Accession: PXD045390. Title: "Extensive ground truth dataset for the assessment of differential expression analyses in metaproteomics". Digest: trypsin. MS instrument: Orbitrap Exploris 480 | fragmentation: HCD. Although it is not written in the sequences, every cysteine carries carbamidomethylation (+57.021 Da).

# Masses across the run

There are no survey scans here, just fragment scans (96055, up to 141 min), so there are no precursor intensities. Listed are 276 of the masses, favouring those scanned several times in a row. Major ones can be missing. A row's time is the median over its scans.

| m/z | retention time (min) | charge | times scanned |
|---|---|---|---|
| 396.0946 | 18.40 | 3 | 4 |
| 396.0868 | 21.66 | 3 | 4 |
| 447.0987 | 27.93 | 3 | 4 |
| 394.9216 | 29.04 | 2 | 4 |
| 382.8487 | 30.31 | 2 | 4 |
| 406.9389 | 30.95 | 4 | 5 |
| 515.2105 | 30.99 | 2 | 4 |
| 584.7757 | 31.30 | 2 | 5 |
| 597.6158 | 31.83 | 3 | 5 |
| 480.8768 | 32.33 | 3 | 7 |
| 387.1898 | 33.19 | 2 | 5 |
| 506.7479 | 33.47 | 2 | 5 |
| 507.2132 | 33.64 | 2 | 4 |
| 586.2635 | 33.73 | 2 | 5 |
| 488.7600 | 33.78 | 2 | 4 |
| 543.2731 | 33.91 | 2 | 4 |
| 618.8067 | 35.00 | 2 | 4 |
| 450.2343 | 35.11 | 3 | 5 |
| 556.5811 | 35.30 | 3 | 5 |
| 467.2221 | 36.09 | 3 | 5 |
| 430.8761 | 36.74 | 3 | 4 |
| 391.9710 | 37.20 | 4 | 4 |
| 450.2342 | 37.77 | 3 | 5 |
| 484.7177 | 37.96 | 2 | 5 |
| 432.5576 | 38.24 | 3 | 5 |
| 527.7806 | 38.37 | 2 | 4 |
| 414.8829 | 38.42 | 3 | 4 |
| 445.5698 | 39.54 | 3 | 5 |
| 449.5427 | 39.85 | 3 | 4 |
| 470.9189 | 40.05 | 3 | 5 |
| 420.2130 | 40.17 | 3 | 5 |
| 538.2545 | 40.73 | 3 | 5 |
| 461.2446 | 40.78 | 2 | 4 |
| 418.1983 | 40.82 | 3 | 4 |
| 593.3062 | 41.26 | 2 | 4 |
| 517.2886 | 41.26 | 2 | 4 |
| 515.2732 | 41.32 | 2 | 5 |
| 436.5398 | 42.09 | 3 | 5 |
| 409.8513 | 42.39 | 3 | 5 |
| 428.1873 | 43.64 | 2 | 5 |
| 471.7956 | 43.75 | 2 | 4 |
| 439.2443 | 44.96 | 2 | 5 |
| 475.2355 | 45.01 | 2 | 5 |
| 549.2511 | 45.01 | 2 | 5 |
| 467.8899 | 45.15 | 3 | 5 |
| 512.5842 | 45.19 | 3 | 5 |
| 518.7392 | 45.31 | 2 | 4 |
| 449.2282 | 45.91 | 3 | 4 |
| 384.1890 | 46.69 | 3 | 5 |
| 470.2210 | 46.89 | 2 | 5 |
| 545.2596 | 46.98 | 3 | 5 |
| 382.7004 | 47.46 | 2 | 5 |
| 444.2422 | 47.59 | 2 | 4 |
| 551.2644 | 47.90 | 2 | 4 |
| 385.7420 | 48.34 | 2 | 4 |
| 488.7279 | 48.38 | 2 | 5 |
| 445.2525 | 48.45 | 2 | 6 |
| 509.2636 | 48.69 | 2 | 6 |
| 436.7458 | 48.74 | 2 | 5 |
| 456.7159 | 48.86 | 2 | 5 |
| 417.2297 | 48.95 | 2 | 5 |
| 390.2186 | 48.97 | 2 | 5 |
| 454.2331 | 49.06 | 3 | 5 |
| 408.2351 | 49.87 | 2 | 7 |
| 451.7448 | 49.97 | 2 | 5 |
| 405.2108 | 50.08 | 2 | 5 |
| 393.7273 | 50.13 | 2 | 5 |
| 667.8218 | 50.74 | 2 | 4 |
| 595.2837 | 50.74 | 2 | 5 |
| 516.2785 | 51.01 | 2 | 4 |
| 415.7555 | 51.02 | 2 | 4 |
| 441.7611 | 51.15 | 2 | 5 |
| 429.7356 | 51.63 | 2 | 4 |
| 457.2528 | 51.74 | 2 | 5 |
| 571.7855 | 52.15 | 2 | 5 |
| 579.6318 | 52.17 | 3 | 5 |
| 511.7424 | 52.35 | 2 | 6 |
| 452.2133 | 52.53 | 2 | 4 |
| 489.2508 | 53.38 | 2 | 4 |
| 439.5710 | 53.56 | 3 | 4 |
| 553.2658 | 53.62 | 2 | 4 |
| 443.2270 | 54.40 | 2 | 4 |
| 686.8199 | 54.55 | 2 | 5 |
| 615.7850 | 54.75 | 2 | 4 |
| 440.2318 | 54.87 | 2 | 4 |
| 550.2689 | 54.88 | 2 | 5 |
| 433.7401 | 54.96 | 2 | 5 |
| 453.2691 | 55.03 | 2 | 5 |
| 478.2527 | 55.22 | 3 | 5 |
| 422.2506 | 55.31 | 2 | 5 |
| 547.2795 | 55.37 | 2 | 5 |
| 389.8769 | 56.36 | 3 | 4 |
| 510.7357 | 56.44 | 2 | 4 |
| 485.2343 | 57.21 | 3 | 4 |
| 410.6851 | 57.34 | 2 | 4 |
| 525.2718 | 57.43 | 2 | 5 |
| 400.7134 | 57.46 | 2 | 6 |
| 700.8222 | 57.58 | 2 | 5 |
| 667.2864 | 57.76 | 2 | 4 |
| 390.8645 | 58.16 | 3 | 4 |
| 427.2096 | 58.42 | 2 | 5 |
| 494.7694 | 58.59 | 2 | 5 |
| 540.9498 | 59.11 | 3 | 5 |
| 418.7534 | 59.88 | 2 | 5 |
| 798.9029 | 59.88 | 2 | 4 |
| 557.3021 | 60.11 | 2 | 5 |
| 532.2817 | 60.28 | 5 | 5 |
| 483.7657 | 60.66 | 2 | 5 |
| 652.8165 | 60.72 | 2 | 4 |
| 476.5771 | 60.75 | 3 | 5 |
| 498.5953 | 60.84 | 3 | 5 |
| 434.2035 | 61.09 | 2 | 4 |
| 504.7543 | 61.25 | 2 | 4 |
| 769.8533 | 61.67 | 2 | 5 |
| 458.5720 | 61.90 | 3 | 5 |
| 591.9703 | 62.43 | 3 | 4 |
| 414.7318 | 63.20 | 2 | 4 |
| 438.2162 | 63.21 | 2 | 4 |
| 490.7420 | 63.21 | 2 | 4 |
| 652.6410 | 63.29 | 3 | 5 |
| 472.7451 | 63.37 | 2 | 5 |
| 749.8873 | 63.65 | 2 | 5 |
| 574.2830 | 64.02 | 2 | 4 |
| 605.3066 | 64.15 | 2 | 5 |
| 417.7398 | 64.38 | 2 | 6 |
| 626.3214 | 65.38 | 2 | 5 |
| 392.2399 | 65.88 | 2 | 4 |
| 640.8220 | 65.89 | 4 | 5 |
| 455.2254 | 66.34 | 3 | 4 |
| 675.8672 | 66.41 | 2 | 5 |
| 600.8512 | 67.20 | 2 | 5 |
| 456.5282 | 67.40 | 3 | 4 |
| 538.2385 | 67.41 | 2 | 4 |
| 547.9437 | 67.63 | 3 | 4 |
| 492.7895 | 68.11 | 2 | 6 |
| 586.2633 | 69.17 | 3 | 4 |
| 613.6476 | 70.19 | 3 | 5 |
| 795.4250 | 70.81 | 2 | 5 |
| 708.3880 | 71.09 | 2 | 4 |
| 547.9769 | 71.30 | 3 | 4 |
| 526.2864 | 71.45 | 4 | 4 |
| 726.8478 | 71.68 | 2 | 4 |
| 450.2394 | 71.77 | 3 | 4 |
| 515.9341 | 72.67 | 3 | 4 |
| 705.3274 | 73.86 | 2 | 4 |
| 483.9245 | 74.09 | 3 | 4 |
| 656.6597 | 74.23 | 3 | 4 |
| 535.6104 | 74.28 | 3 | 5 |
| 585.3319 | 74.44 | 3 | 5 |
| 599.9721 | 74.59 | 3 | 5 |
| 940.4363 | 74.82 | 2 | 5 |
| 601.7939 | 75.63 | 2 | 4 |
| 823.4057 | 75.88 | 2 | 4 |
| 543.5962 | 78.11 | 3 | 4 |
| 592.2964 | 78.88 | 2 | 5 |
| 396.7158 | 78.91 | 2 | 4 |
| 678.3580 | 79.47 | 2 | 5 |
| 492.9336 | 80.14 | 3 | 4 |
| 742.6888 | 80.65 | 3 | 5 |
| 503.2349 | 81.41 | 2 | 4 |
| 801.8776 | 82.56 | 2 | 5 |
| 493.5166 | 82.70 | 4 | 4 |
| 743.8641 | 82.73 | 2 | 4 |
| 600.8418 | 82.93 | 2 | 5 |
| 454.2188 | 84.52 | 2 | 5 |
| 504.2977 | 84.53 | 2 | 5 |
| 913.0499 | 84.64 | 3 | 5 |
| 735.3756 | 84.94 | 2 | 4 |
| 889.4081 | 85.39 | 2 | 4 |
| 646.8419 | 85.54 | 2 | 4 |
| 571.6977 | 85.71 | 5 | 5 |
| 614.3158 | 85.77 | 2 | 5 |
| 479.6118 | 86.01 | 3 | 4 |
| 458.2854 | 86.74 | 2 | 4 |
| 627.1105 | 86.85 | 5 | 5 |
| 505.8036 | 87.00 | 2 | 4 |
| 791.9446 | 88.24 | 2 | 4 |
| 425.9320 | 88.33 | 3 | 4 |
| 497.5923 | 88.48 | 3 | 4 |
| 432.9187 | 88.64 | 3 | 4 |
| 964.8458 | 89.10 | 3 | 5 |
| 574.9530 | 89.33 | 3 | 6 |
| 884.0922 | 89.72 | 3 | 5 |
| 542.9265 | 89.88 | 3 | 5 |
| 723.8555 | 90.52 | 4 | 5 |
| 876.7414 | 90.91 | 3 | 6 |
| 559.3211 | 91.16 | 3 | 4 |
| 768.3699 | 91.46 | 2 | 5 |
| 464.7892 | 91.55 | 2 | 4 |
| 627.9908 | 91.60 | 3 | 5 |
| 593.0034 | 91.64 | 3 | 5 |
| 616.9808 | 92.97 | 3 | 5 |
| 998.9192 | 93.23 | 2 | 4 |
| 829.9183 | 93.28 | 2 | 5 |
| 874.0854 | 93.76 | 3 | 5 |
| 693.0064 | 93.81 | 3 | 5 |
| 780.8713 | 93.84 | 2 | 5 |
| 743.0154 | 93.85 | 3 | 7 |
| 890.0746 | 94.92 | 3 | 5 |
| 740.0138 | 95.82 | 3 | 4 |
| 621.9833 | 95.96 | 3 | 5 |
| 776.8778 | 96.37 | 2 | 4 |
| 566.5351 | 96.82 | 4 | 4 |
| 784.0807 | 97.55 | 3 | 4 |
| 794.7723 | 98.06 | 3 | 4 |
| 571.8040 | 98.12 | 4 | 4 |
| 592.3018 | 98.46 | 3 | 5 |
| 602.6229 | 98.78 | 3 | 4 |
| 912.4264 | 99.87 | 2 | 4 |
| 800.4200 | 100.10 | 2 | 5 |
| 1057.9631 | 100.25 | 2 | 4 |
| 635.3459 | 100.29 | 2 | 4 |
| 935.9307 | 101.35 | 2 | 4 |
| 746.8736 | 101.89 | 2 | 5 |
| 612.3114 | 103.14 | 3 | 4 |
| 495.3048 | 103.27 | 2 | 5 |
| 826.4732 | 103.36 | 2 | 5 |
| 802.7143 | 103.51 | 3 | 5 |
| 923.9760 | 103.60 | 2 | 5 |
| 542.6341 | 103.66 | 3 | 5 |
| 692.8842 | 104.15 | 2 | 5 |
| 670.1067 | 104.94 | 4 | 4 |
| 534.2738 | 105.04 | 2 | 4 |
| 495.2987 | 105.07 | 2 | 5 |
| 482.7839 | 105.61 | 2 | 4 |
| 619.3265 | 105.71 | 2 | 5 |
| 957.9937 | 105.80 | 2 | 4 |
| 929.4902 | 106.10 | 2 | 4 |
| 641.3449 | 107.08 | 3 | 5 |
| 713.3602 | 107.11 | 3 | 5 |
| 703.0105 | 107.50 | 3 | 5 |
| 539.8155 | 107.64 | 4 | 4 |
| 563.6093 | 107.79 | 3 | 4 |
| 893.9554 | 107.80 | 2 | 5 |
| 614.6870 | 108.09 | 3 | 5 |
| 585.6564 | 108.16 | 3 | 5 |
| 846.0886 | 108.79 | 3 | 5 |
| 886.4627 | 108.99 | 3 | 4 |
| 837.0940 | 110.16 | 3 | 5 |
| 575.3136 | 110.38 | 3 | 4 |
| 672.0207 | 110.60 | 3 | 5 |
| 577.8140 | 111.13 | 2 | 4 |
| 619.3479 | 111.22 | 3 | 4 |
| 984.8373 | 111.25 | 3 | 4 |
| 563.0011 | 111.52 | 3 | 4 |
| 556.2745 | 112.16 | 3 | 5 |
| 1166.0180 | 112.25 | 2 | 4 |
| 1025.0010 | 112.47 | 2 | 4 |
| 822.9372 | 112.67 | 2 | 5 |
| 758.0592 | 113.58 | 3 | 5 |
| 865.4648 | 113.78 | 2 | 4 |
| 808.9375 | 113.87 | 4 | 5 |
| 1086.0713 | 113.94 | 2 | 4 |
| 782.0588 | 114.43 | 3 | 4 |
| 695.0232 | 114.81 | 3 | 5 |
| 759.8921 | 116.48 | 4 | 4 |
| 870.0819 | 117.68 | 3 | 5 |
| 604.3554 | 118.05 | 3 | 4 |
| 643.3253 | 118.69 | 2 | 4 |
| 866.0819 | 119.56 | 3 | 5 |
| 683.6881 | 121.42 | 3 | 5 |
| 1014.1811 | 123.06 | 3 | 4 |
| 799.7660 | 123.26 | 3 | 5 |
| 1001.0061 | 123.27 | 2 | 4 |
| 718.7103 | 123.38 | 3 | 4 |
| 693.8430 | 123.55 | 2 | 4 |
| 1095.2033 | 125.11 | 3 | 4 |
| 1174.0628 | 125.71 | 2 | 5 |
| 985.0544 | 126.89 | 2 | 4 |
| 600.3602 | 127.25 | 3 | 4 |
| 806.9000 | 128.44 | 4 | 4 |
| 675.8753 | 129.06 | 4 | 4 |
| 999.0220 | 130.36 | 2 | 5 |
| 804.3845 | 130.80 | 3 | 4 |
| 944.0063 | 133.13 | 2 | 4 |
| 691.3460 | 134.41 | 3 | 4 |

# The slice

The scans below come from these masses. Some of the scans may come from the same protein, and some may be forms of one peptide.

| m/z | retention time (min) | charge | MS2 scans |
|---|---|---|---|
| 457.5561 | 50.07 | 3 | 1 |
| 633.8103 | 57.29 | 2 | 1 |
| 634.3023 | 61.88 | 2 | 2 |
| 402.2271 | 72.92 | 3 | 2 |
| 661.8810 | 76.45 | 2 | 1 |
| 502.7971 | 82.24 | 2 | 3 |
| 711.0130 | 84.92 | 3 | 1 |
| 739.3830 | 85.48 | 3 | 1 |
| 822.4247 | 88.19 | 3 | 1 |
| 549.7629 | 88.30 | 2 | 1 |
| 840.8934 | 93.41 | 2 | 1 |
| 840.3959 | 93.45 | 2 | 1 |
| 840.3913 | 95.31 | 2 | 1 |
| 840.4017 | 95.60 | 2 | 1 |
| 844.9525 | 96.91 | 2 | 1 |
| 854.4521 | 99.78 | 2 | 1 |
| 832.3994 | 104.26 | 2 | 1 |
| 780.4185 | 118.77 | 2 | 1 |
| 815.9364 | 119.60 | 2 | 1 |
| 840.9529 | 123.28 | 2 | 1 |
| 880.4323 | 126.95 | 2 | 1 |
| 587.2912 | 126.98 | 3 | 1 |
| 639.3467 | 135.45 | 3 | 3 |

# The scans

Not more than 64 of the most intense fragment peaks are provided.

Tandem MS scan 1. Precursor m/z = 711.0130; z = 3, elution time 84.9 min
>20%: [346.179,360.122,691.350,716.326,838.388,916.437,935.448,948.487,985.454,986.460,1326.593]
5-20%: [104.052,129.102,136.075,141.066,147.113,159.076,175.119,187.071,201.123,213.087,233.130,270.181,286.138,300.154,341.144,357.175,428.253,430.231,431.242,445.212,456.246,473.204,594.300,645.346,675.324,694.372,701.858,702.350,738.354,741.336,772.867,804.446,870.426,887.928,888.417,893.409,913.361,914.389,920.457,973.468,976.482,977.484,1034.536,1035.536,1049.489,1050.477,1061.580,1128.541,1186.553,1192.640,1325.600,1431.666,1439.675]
Plausible peptides:
#1 ADLGVMISASHNPYEDNGIK (0.50)
#2 ADIGVMISASHNPYEDNGIK (0.50)
Source protein: Phosphoglucosamine mutase (glmM, Q1MC77, Rhizobium johnstonii)
Annotated peaks (best match):
y1: 147.113
y6: 675.324
y7: 838.388
y8: 935.448
y9: 1049.489
y10: 1186.553
y13: 1431.666
y13++: 716.326
y14++: 772.867
y16++: 887.928
y17++: 916.437
b2: 187.071
b3: 300.154
b4: 357.175
b5: 456.246
y1-H2O: 129.102
y12-H2O: 1326.593
b14-NH3: 1439.675
a2: 159.076
a5: 428.253
int(LGV): 270.181
int(DLG): 286.138
Imm-M: 104.052
Imm-Y: 136.075
Probable second peptide in the scan: ADLIDRADDPAGDLPYGAQR (3+), giving y1 175.119, y5 594.300, y6 691.350, b8 870.426, y9 976.482, b9 985.454, b13 1325.600

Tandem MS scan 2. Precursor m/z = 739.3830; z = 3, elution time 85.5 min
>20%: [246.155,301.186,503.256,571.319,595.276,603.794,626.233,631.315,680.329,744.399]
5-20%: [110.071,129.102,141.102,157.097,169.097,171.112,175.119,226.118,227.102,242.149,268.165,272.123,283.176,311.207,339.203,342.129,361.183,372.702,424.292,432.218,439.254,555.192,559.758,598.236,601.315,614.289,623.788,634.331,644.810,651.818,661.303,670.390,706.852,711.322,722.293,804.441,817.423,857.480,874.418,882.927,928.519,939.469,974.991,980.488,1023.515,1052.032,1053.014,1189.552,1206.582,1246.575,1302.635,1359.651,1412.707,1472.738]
Plausible peptides:
#1 LGPAIQSHPEEEAILQAADAR (0.99)
Source protein: Thiol:disulfide interchange protein DsbD N-terminal domain-containing protein (RL1036, Q1MKH2, Rhizobium johnstonii)
Annotated peaks:
y1: 175.119
y2: 246.155
y3: 361.183
y4: 432.218
y5: 503.256
y6: 631.315
y7: 744.399
y7++: 372.702
y8: 857.480
y9: 928.519
y13: 1412.707
y13++: 706.852
y16++: 882.927
y17++: 939.469
y18++: 974.991
y19++: 1023.515
y20++: 1052.032
b2: 171.112
b3: 268.165
b4: 339.203
b8: 804.441
b12++: 644.810
b13: 1359.651
b13++: 680.329
b14: 1472.738
y6-NH3: 614.289
y16-NH3++: 874.418
a4: 311.207
int(PA-CO): 141.102
int(PA): 169.097
int(GPA): 226.118
int(PE): 227.102
int(IQ): 242.149
int(PAIQSH): 634.331
Imm-H: 110.071
Probable second peptide in the scan: GVDPEYM(ox)VPGLER (2+), giving b2 157.097, b3 272.123, y5 571.319, y6 670.390, y7 817.423, y8 980.488, y10 1206.582

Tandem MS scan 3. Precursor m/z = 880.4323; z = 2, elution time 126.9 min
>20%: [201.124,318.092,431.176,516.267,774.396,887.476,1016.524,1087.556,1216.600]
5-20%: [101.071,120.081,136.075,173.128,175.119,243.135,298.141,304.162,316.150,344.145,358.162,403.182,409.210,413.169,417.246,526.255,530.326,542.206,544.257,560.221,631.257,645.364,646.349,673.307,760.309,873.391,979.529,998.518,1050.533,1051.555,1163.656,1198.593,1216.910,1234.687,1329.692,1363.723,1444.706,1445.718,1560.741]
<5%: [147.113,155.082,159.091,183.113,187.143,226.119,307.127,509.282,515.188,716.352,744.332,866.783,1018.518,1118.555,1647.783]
Plausible peptides:
#1 LSDDIEAEIEDLLER (0.99)
Source protein: Phosphoglucosamine mutase (glmM, Q1MC77, Rhizobium johnstonii)
Annotated peaks:
y1: 175.119
y2: 304.162
y3: 417.246
y4: 530.326
y5: 645.364
y6: 774.396
y7: 887.476
y8: 1016.524
y9: 1087.556
y10: 1216.600
y11: 1329.692
y12: 1444.706
b2: 201.124
b3: 316.150
b4: 431.176
b5: 544.257
b6: 673.307
b7: 744.332
b8: 873.391
y8-H2O: 998.518
y10-H2O: 1198.593
b2-H2O: 183.113
b3-H2O: 298.141
b4-H2O: 413.169
b5-H2O: 526.255
a2: 173.128
a4: 403.182
a5: 516.267
int(IE): 243.135
int(SDD): 318.092
int(DDI): 344.145
int(DIE): 358.162
y12 iso1: 1445.718

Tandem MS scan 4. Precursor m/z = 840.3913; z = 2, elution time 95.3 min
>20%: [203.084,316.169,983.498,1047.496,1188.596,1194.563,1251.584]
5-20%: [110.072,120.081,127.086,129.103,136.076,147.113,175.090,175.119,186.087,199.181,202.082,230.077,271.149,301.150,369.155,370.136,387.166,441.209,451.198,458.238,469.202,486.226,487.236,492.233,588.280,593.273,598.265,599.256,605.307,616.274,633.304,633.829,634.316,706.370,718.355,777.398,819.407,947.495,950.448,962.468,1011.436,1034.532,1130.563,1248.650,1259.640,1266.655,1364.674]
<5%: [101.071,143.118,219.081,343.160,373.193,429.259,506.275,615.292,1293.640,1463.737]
Plausible peptides:
#1 GQSNVFPMTPDLAM(ox)R (0.90)
Source protein: Phosphoglucosamine mutase (glmM, Q1MC77, Rhizobium johnstonii)
Annotated peaks:
y1: 175.119
y4: 506.275
y6: 718.355
y7: 819.407
y8: 950.448
y9: 1047.496
y10: 1194.563
y11: 1293.640
b2: 186.087
b4: 387.166
b5: 486.226
b6: 633.304
y9-CH4SO: 983.498
y10-CH4SO: 1130.563
b4-H2O: 369.155
b4-NH3: 370.136
b5-NH3: 469.202
b6-H2O: 615.292
b6-NH3: 616.274
a5: 458.238
a6: 605.307
int(SNV): 301.150
Imm-Q: 101.071
Imm-F: 120.081

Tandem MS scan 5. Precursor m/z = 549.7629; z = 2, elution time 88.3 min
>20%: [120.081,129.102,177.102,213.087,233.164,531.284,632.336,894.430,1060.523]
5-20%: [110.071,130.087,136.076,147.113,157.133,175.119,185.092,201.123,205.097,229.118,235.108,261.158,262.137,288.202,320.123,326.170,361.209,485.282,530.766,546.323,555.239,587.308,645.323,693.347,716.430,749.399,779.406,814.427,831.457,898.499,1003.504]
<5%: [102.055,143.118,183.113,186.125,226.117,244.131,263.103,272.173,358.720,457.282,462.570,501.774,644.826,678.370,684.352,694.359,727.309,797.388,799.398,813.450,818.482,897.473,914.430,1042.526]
Plausible peptides:
#1 GFDFTGADLR (0.99)
Source protein: Pentapeptide repeat-containing protein (RL1935, Q1MHY2, Rhizobium johnstonii)
Annotated peaks:
y1: 175.119
y2: 288.202
y5: 531.284
y6: 632.336
y7: 779.406
y8: 894.430
b2: 205.097
b3: 320.123
a2: 177.102
Imm-F: 120.081
Probable second peptide in the scan: LFPDIGGDDGLGKVDK (3+), giving y1 147.113, b2 261.158, y2 262.137, y3 361.209, y5 546.323, y7 716.430, y8 831.457, y10 1003.504, y11 1060.523

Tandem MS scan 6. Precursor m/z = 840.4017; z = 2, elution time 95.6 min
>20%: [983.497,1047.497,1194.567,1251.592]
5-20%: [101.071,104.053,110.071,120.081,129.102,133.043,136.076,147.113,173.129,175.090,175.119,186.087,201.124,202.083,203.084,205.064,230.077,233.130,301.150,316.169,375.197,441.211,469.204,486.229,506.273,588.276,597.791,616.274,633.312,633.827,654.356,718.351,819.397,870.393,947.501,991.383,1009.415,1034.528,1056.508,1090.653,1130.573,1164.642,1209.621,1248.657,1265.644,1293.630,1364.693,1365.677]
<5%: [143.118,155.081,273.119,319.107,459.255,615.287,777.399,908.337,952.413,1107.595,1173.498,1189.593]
Same precursor as scan 4 and at about the same time. Recurring here: scan 4's b5, y1, y4, y6, y7, y9, y10 and y11.
Plausible peptides:
#1 GQSNVFPMTPDLAM(ox)R (0.99)
Source protein: Phosphoglucosamine mutase (glmM, Q1MC77, Rhizobium johnstonii)
Annotated peaks:
y1: 175.119
y4: 506.273
y6: 718.351
y7: 819.397
y9: 1047.497
y10: 1194.567
y10++: 597.791
y11: 1293.630
b2: 186.087
b3: 273.119
b5: 486.229
y6-CH4SO: 654.356
y9-CH4SO: 983.497
y10-CH4SO: 1130.573
b5-NH3: 469.204
b6-H2O: 615.287
b6-NH3: 616.274
int(SN): 202.083
int(SNV): 301.150
Imm-Q: 101.071
Imm-M: 104.053
Imm-F: 120.081

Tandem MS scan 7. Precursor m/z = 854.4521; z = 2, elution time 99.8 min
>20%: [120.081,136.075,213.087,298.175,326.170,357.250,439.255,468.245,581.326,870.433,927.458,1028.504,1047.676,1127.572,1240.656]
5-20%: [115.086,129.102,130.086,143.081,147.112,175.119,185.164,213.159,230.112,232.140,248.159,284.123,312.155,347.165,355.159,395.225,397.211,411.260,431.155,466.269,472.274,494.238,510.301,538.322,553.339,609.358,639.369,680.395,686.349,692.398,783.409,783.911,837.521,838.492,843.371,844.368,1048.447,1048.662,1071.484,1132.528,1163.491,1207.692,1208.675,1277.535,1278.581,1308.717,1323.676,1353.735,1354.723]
Plausible peptides:
#1 AAPDIIVTGPSGYAFTK (0.99)
Source protein: Thiol:disulfide interchange protein DsbD N-terminal domain-containing protein (RL1036, Q1MKH2, Rhizobium johnstonii)
Annotated peaks:
y1: 147.112
y2: 248.159
y3: 395.225
y4: 466.269
y6: 686.349
y8: 870.433
y9: 927.458
y10: 1028.504
y11: 1127.572
y12: 1240.656
y13: 1353.735
y15++: 783.409
b2: 143.081
b4: 355.159
b5: 468.245
b6: 581.326
b7: 680.395
y1-H2O: 129.102
y1-NH3: 130.086
a2: 115.086
int(IV-CO): 185.164
int(PD): 213.087
int(IV): 213.159
int(APD): 284.123
int(PDI): 326.170
int(PDII): 439.255
int(PDIIV): 538.322
int(PDIIVT): 639.369
Imm-F: 120.081
Imm-Y: 136.075
y15++ iso1: 783.911

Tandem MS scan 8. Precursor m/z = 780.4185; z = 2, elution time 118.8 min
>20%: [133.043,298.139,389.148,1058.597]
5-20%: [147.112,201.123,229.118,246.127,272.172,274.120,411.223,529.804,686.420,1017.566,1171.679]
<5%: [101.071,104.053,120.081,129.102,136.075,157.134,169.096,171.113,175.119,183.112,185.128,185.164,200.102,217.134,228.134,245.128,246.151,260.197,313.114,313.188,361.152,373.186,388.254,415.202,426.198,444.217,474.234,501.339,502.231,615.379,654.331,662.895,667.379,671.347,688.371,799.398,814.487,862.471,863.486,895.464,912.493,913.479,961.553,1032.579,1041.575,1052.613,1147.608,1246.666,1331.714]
Plausible peptides:
#1 DICIPFQANLQLK (0.99)
Source protein: Thiol:disulfide interchange protein DsbD N-terminal domain-containing protein (RL1036, Q1MKH2, Rhizobium johnstonii)
Annotated peaks:
y1: 147.112
y2: 260.197
y3: 388.254
y4: 501.339
y5: 615.379
y6: 686.420
y8: 961.553
y9: 1058.597
y9++: 529.804
y10: 1171.679
y11: 1331.714
b2: 229.118
b3: 389.148
b4: 502.231
y1-H2O: 129.102
y9-NH3: 1041.575
a2: 201.123
a3: 361.152
a4: 474.234
int(QA): 200.102
int(PF-CO): 217.134
int(NL): 228.134
int(PF): 245.128
int(IC-CO): 246.127
int(IC): 274.120
int(PFQ): 373.186
int(PFQANL): 671.347
Imm-Q: 101.071
Imm-F: 120.081
Imm-C(cam): 133.043

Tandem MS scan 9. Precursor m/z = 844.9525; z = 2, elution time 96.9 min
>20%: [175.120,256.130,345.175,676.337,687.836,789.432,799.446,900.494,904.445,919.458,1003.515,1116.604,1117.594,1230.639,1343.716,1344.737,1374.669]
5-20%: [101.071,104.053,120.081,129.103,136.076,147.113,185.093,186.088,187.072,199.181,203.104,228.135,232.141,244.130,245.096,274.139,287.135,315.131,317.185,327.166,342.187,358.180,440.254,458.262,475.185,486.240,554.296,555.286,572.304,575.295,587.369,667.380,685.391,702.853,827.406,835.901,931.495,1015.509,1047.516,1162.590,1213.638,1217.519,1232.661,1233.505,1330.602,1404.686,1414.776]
Plausible peptides:
#1 TTAALNLVDLTNTGQR at M+1 (0.99)
Source protein: RES domain-containing protein (pRL110199, Q1M6I7, Rhizobium johnstonii)
Annotated peaks:
y1: 175.120
y5: 575.295
y6: 676.337
y7: 789.432
y8: 904.445
y9: 1003.515
y10: 1116.604
y11: 1230.639
y12: 1343.716
y13: 1414.776
b2: 203.104
b3: 274.139
b4: 345.175
b5: 458.262
b6: 572.304
b7: 685.391
y3-H2O: 342.187
y11-NH3: 1213.638
b2-H2O: 185.093
b3-H2O: 256.130
b4-H2O: 327.166
b5-H2O: 440.254
b6-H2O: 554.296
b6-NH3: 555.286
b7-H2O: 667.380
a4: 317.185
int(GQ): 186.088
int(LN): 228.135
int(TAA): 244.130
int(TGQ): 287.135
Imm-Q: 101.071

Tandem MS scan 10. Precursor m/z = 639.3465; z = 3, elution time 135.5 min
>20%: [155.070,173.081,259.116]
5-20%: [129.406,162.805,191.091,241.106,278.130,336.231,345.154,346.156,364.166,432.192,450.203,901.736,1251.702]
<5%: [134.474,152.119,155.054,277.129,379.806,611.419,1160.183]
Plausible peptides: unidentified

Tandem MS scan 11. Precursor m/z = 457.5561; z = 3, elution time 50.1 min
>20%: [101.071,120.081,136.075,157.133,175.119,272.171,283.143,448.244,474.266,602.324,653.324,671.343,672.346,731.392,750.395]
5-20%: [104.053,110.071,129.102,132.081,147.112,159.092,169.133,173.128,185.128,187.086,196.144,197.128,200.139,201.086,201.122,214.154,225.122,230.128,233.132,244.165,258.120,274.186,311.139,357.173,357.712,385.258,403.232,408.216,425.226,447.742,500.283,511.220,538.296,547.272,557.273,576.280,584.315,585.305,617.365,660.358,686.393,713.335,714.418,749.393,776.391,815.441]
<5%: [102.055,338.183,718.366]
Plausible peptides:
#1 AWAESIHATCPK (0.90)
Source protein: RES domain-containing protein (pRL110199, Q1M6I7, Rhizobium johnstonii)
Annotated peaks:
y1: 147.112
y2: 244.165
y5: 576.280
y6: 713.335
y6++: 357.173
y10++: 557.273
b2: 258.120
y1-H2O: 129.102
a2: 230.128
Imm-E: 102.055
Imm-H: 110.071
Imm-W: 159.092
Probable second peptide in the scan: YFQAEVR (2+), giving y1 175.119, y2 274.186, b2 311.139, y3 403.232, y4 474.266, y5 602.324, y6 749.393

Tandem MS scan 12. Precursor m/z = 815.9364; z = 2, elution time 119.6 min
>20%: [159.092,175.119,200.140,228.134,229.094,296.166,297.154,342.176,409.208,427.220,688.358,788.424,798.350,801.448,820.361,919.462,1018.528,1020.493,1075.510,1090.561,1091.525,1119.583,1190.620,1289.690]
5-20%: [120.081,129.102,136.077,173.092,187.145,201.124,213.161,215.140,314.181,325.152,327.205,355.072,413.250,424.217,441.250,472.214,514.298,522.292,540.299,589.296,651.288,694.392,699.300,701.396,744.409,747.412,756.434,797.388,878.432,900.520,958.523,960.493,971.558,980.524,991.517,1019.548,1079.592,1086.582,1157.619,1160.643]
Plausible peptides:
#1 GNGIVATVMSNLGLER (0.99)
Source protein: Phosphoglucosamine mutase (glmM, Q1MC77, Rhizobium johnstonii)
Annotated peaks:
y1: 175.119
y6: 701.396
y7: 788.424
y8: 919.462
y9: 1018.528
y10: 1119.583
y11: 1190.620
y12: 1289.690
b3: 229.094
b4: 342.176
b5: 441.250
b4-NH3: 325.152
b5-NH3: 424.217
b8-H2O: 694.392
a4: 314.181
a5: 413.250
int(AT): 173.092
int(NL-CO): 200.140
int(TV): 201.124
int(IV): 213.161
int(NL): 228.134
Probable second peptide in the scan: IRDVDPVANVLVADGGAILADVQK (3+), giving y10 971.558, b10 1079.592, y11 1086.582, y12 1157.619

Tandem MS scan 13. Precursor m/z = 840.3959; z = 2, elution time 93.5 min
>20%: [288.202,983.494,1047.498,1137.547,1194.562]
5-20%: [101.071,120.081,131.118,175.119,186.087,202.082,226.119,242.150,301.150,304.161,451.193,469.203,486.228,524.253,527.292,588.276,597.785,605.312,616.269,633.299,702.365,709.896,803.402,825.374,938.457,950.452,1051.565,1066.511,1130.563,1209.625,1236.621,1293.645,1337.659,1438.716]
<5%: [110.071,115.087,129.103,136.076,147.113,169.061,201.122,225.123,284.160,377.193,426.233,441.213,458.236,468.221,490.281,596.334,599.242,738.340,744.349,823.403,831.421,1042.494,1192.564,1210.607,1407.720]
The same precursor as scan 4, but 2 min earlier. A modification may sit on another residue here, which would move the fragments between the two sites. The peaks in common include that scan's b2, b5, b6, y1, y8, y9, y10 and y11.
Plausible peptides:
#1 GQSNVFPM(ox)TPDLAMR (0.99)
Source protein: Phosphoglucosamine mutase (glmM, Q1MC77, Rhizobium johnstonii)
Annotated peaks:
y1: 175.119
y3: 377.193
y4: 490.281
y5: 605.312
y6: 702.365
y7: 803.402
y8: 950.452
y9: 1047.498
y9++: 524.253
y10: 1194.562
y10++: 597.785
y11: 1293.645
b2: 186.087
b5: 486.228
b6: 633.299
y5-NH3: 588.276
y9-CH4SO: 983.494
y10-CH4SO: 1130.563
b2-NH3: 169.061
b5-H2O: 468.221
b5-NH3: 469.203
b6-NH3: 616.269
a5: 458.236
int(SN): 202.082
int(SNV): 301.150
Imm-Q: 101.071
Imm-F: 120.081
Probable second peptide in the scan: LQTTVAQLSTAFDER (2+), giving b2 242.150, y2 304.161, y6 738.340, y7 825.374, y8 938.457, y9 1066.511, y10 1137.547, y11 1236.621, y13 1438.716

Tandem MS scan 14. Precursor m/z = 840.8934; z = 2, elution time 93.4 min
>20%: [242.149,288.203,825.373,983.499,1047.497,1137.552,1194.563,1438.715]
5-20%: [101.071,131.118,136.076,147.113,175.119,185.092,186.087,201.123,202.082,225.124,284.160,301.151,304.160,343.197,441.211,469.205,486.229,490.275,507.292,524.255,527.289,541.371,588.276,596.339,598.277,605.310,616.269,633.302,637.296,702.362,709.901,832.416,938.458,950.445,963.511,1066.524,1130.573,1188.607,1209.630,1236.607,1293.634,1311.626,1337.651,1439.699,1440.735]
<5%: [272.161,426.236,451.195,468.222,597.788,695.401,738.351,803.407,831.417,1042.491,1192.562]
Plausible peptides:
#1 GQSNVFPM(ox)TPDLAMR at M+1 (0.99)
Source protein: Phosphoglucosamine mutase (glmM, Q1MC77, Rhizobium johnstonii)
Annotated peaks:
y1: 175.119
y4: 490.275
y5: 605.310
y6: 702.362
y7: 803.407
y8: 950.445
y9: 1047.497
y9++: 524.255
y10: 1194.563
y10++: 597.788
y11: 1293.634
b2: 186.087
b5: 486.229
b6: 633.302
y5-NH3: 588.276
y9-CH4SO: 983.499
y10-CH4SO: 1130.573
b5-H2O: 468.222
b5-NH3: 469.205
b6-NH3: 616.269
int(SNV): 301.151
Imm-Q: 101.071

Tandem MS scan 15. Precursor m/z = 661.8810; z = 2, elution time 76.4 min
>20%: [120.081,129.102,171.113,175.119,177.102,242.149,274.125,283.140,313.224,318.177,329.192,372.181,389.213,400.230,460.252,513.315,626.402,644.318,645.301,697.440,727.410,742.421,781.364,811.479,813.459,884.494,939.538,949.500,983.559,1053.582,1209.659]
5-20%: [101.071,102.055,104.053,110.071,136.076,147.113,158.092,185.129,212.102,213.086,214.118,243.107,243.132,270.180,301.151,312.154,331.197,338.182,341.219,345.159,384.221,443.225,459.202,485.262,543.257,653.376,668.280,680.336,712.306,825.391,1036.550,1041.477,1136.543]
Plausible peptides:
#1 IGVNQNALLAGPR (0.99)
Source protein: RES domain-containing protein (pRL110199, Q1M6I7, Rhizobium johnstonii)
Annotated peaks:
y1: 175.119
y3: 329.192
y4: 400.230
y5: 513.315
y6: 626.402
y7: 697.440
y8: 811.479
y9: 939.538
y10: 1053.582
y12: 1209.659
b2: 171.113
b3: 270.180
b4: 384.221
y1-NH3: 158.092
y10-NH3: 1036.550
b7-NH3: 680.336
precursor-NH3++: 653.376
Imm-Q: 101.071
Probable second peptide in the scan: IAGVVAAPASQLAR (2+), giving b2 185.129, b3 242.149, b4 341.219, y7 742.421, y8 813.459, y9 884.494, y10 983.559

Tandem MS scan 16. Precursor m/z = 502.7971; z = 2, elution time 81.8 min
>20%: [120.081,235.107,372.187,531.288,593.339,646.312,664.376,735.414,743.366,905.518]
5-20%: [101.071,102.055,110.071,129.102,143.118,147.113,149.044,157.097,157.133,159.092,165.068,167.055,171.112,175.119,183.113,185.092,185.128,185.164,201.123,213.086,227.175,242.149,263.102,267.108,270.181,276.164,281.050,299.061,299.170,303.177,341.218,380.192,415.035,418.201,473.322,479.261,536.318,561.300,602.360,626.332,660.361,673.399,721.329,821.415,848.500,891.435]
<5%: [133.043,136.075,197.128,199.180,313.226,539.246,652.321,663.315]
Plausible peptides:
#1 VGIAAGTIFR (0.99)
Source protein: Phosphoglucosamine mutase (glmM, Q1MC77, Rhizobium johnstonii)
Annotated peaks:
y1: 175.119
y4: 536.318
y5: 593.339
y6: 664.376
y7: 735.414
y8: 848.500
y9: 905.518
b2: 157.097
b3: 270.181
b4: 341.218
a2: 129.102
a4: 313.226
int(GIA): 242.149
Imm-F: 120.081
Probable second peptide in the scan: EHIVFPEINYDK (3+), giving y1 147.113, b2 267.108, b3 380.192, b4 479.261, y4 539.246, b5 626.332

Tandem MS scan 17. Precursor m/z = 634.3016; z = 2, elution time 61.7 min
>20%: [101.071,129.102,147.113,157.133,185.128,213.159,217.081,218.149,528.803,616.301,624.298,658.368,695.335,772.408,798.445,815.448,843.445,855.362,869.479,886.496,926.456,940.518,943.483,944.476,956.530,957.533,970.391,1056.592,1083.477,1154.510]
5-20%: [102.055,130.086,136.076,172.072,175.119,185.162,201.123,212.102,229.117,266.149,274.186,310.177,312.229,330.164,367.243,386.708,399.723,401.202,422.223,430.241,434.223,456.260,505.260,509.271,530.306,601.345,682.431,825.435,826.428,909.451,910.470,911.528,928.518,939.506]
Plausible peptides:
#1 IAIDCAN(deam)GAAYK (0.99)
Source protein: Phosphoglucosamine mutase (glmM, Q1MC77, Rhizobium johnstonii)
Annotated peaks:
y1: 147.113
y2: 310.177
y5: 509.271
y6: 624.298
y7: 695.335
y8: 855.362
y9: 970.391
y10: 1083.477
y11: 1154.510
b2: 185.128
y1-H2O: 129.102
y1-NH3: 130.086
a2: 157.133
Imm-Y: 136.076

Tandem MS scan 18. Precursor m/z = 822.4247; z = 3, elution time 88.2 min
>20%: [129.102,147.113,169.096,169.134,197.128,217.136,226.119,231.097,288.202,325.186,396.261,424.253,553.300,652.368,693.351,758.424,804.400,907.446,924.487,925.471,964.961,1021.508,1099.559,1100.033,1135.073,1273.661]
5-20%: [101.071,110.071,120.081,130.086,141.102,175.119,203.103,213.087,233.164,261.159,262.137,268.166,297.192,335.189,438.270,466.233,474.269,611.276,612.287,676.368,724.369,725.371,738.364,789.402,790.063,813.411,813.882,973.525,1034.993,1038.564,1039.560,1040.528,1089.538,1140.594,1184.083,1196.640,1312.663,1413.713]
Plausible peptides:
#1 VPAGVLDPVSSRPVAEAACDADIR (0.90)
Source protein: RES domain-containing protein (pRL110199, Q1M6I7, Rhizobium johnstonii)
Annotated peaks:
y1: 175.119
y2: 288.202
y4: 474.269
y17++: 907.446
y18++: 964.961
y19++: 1021.508
y21++: 1099.559
y22++: 1135.073
y23+++: 789.402
b2: 197.128
b3: 268.166
b4: 325.186
b5: 424.253
b7: 652.368
b22++: 1089.538
a2: 169.134
a4: 297.192
a5: 396.261
int(PA-CO): 141.102
int(PA): 169.096
int(DP): 213.087
int(PAG): 226.119
int(PAGVL): 438.270
int(PAGVLD): 553.300

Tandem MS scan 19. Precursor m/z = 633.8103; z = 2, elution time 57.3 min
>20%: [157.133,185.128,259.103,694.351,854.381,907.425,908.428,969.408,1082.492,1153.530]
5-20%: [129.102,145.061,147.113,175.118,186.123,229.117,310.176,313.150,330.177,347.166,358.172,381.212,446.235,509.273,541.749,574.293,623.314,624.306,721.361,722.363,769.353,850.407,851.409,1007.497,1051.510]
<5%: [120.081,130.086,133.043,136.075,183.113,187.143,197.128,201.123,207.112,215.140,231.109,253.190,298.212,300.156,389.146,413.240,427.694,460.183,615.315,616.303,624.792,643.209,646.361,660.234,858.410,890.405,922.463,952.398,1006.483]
Relative to scan 17, this peptide measures about 0.98 Da lighter. The peaks in common include scan 17's b2, y1, y2 and y5. Shifted by that mass: that scan's y6 to 623.314, y7 to 694.351, y8 to 854.381, y9 to 969.408, y10 to 1082.492.
Plausible peptides:
#1 IAIDCANGAAYK (0.99)
Source protein: Phosphoglucosamine mutase (glmM, Q1MC77, Rhizobium johnstonii)
Annotated peaks:
y1: 147.113
y2: 310.176
y3: 381.212
y5: 509.273
y6: 623.314
y7: 694.351
y8: 854.381
y8++: 427.694
y9: 969.408
y10: 1082.492
y10++: 541.749
y11: 1153.530
b2: 185.128
b3: 298.212
b4: 413.240
y1-H2O: 129.102
y1-NH3: 130.086
a2: 157.133
int(ID-CO): 201.123
int(ID): 229.117
int(AID): 300.156
int(IDC): 389.146
int(AIDC): 460.183
Imm-C(cam): 133.043
Imm-Y: 136.075

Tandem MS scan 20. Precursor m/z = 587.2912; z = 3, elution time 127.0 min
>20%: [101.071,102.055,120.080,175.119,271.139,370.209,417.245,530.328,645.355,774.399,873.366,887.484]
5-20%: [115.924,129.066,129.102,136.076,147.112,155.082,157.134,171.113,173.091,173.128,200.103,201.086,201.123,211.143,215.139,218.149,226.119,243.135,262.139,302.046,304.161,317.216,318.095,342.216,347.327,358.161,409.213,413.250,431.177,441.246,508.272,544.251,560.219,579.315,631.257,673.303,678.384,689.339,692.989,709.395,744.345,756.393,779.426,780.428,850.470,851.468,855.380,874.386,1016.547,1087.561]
Same neutral mass as scan 3, in a different charge state and at about the same time. Shared peaks include that scan's y1, y2, y3, y4, y5, y6, y7 and y9.
Plausible peptides:
#1 LSDDIEAEIEDLLER (0.99)
Source protein: Phosphoglucosamine mutase (glmM, Q1MC77, Rhizobium johnstonii)
Annotated peaks:
y1: 175.119
y2: 304.161
y3: 417.245
y4: 530.328
y5: 645.355
y6: 774.399
y7: 887.484
y9: 1087.561
b2: 201.123
b4: 431.177
b6: 673.303
b7: 744.345
y6-H2O: 756.393
b8-H2O: 855.380
a2: 173.128
int(EA-CO): 173.091
int(EA): 201.086
int(IE-CO): 215.139
int(IE): 243.135
int(SDD): 318.095
int(DIE): 358.161
Imm-E: 102.055

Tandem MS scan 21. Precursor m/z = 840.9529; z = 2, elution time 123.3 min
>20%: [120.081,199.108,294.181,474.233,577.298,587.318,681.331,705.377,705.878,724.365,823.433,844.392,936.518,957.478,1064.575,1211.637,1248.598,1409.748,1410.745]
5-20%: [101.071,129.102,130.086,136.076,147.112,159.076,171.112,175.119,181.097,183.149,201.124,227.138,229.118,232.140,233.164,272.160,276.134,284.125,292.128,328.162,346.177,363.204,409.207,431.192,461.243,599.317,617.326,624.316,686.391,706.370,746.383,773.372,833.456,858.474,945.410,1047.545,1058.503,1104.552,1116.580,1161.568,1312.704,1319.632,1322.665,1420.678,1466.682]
Plausible peptides:
#1 TGLPTFQIVFPADFK (0.99)
Source protein: RES domain-containing protein (pRL110199, Q1M6I7, Rhizobium johnstonii)
Annotated peaks:
y1: 147.112
y2: 294.181
y3: 409.207
y5: 577.298
y6: 724.365
y7: 823.433
y8: 936.518
y9: 1064.575
y10: 1211.637
y12: 1409.748
y12++: 705.377
b2: 159.076
b3: 272.160
b6: 617.326
b8: 858.474
y1-H2O: 129.102
y1-NH3: 130.086
y9-NH3: 1047.545
b6-H2O: 599.317
int(GL): 171.112
int(PT-H2O): 181.097
int(PT): 199.108
int(FQ): 276.134
int(PAD): 284.125
int(PTF-H2O): 328.162
int(PTF): 346.177
int(FPAD): 431.192
int(PTFQ): 474.233
int(PTFQI): 587.318
Imm-Q: 101.071
Imm-F: 120.081
y12++ iso1: 705.878
y12 iso1: 1410.745

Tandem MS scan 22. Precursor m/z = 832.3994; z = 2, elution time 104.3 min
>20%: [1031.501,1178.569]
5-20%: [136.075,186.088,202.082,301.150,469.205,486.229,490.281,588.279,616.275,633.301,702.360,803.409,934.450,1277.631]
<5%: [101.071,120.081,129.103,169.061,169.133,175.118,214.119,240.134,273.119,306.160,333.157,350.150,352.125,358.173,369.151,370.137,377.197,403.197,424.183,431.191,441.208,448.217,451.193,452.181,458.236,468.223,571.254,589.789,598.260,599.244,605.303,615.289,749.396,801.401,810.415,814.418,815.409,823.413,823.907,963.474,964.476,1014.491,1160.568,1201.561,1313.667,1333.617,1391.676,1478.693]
Against scan 4, this peptide measures about 15.98 Da lighter. Shared peaks include scan 4's b2, b5, b6 and y1. Shifted by that mass: that scan's y4 to 490.281, y6 to 702.360, y7 to 803.409, y8 to 934.450, y9 to 1031.501.
Plausible peptides:
#1 GQSNVFPMTPDLAMR (0.99)
Source protein: Phosphoglucosamine mutase (glmM, Q1MC77, Rhizobium johnstonii)
Annotated peaks:
y1: 175.118
y2: 306.160
y3: 377.197
y4: 490.281
y5: 605.303
y6: 702.360
y7: 803.409
y8: 934.450
y9: 1031.501
y10: 1178.569
y10++: 589.789
y11: 1277.631
y12: 1391.676
b2: 186.088
b3: 273.119
b5: 486.229
b6: 633.301
y5-NH3: 588.279
y10-H2O: 1160.568
b2-NH3: 169.061
b4-H2O: 369.151
b4-NH3: 370.137
b5-H2O: 468.223
b5-NH3: 469.205
b6-H2O: 615.289
b6-NH3: 616.275
a5: 458.236
int(SN): 202.082
int(NV): 214.119
int(SNV): 301.150
int(SNVF): 448.217
Imm-Q: 101.071
Imm-F: 120.081

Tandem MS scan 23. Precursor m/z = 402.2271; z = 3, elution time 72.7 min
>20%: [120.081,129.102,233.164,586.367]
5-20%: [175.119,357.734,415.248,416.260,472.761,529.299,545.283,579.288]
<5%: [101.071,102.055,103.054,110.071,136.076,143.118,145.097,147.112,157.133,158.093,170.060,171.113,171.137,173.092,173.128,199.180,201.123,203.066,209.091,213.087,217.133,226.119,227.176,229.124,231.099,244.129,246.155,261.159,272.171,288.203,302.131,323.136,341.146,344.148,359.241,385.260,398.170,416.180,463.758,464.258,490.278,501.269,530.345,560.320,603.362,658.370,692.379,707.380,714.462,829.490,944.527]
Plausible peptides:
#1 FLDDKGLGLAR (0.99)
Source protein: Phosphoglucosamine mutase (glmM, Q1MC77, Rhizobium johnstonii)
Annotated peaks:
y1: 175.119
y2: 246.155
y3: 359.241
y4: 416.260
y6: 586.367
y7: 714.462
y7++: 357.734
y8: 829.490
y8++: 415.248
y9++: 472.761
y10++: 529.299
b2: 261.159
y1-NH3: 158.093
y9-H2O++: 463.758
a2: 233.164
int(GL-CO): 143.118
int(GL): 171.113
int(DK): 244.129
int(LDD): 344.148
int(DDKG): 416.180
Imm-F: 120.081

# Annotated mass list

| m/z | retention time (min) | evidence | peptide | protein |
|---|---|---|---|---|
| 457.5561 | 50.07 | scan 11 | AWAESIHATCPK | RES domain-containing protein (Q1M6I7) |
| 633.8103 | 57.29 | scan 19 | IAIDCANGAAYK | glmM |
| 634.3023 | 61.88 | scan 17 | IAIDCAN(deam)GAAYK | glmM |
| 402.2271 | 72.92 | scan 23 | FLDDKGLGLAR | glmM |
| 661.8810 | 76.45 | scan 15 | IGVNQNALLAGPR | RES domain-containing protein (Q1M6I7) |
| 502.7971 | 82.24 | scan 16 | VGIAAGTIFR | glmM |
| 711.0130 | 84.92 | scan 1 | ADLGVMISASHNPYEDNGIK (I or L uncertain) | glmM |
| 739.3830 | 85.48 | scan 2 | LGPAIQSHPEEEAILQAADAR | Thiol:disulfide interchange protein DsbD N-terminal domain-containing protein (Q1MKH2) |
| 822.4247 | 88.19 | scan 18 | VPAGVLDPVSSRPVAEAACDADIR | RES domain-containing protein (Q1M6I7) |
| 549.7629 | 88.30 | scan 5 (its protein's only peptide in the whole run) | GFDFTGADLR | Pentapeptide repeat-containing protein (Q1MHY2) (rests on one peptide) |
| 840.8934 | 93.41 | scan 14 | GQSNVFPM(ox)TPDLAMR at M+1 | glmM |
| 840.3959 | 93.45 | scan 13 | GQSNVFPM(ox)TPDLAMR | glmM |
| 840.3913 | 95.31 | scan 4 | GQSNVFPMTPDLAM(ox)R | glmM |
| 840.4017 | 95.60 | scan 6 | GQSNVFPMTPDLAM(ox)R | glmM |
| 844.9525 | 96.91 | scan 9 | TTAALNLVDLTNTGQR at M+1 | RES domain-containing protein (Q1M6I7) |
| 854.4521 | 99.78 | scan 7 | AAPDIIVTGPSGYAFTK | Thiol:disulfide interchange protein DsbD N-terminal domain-containing protein (Q1MKH2) |
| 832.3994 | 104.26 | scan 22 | GQSNVFPMTPDLAMR | glmM |
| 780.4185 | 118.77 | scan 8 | DICIPFQANLQLK | Thiol:disulfide interchange protein DsbD N-terminal domain-containing protein (Q1MKH2) |
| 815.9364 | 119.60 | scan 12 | GNGIVATVMSNLGLER | glmM |
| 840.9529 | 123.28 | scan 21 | TGLPTFQIVFPADFK | RES domain-containing protein (Q1M6I7) |
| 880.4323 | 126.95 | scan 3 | LSDDIEAEIEDLLER | glmM |
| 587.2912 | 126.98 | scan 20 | LSDDIEAEIEDLLER | glmM |
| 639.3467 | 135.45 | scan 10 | not assigned | - |

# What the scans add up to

- Scans 1, 3, 4, 6, 12, 13, 14, 16, 17, 19, 20, 22 and 23: 7 peptides of Phosphoglucosamine mutase (glmM, Q1MC77, Rhizobium johnstonii). These scans cover residues 13-37, 93-112, 121-135, 179-190 and 280-306 of its 450 residues.
- Scans 2, 7 and 8: 3 peptides of Thiol:disulfide interchange protein DsbD N-terminal domain-containing protein (RL1036, Q1MKH2, Rhizobium johnstonii). These scans cover residues 124-157 and 196-212 of its 261 residues.
- Scans 9, 11, 15, 18 and 21: 5 peptides of RES domain-containing protein (pRL110199, Q1M6I7, Rhizobium johnstonii). These scans cover residues 93-107, 116-131, 133-145, 153-164 and 188-211 of its 224 residues.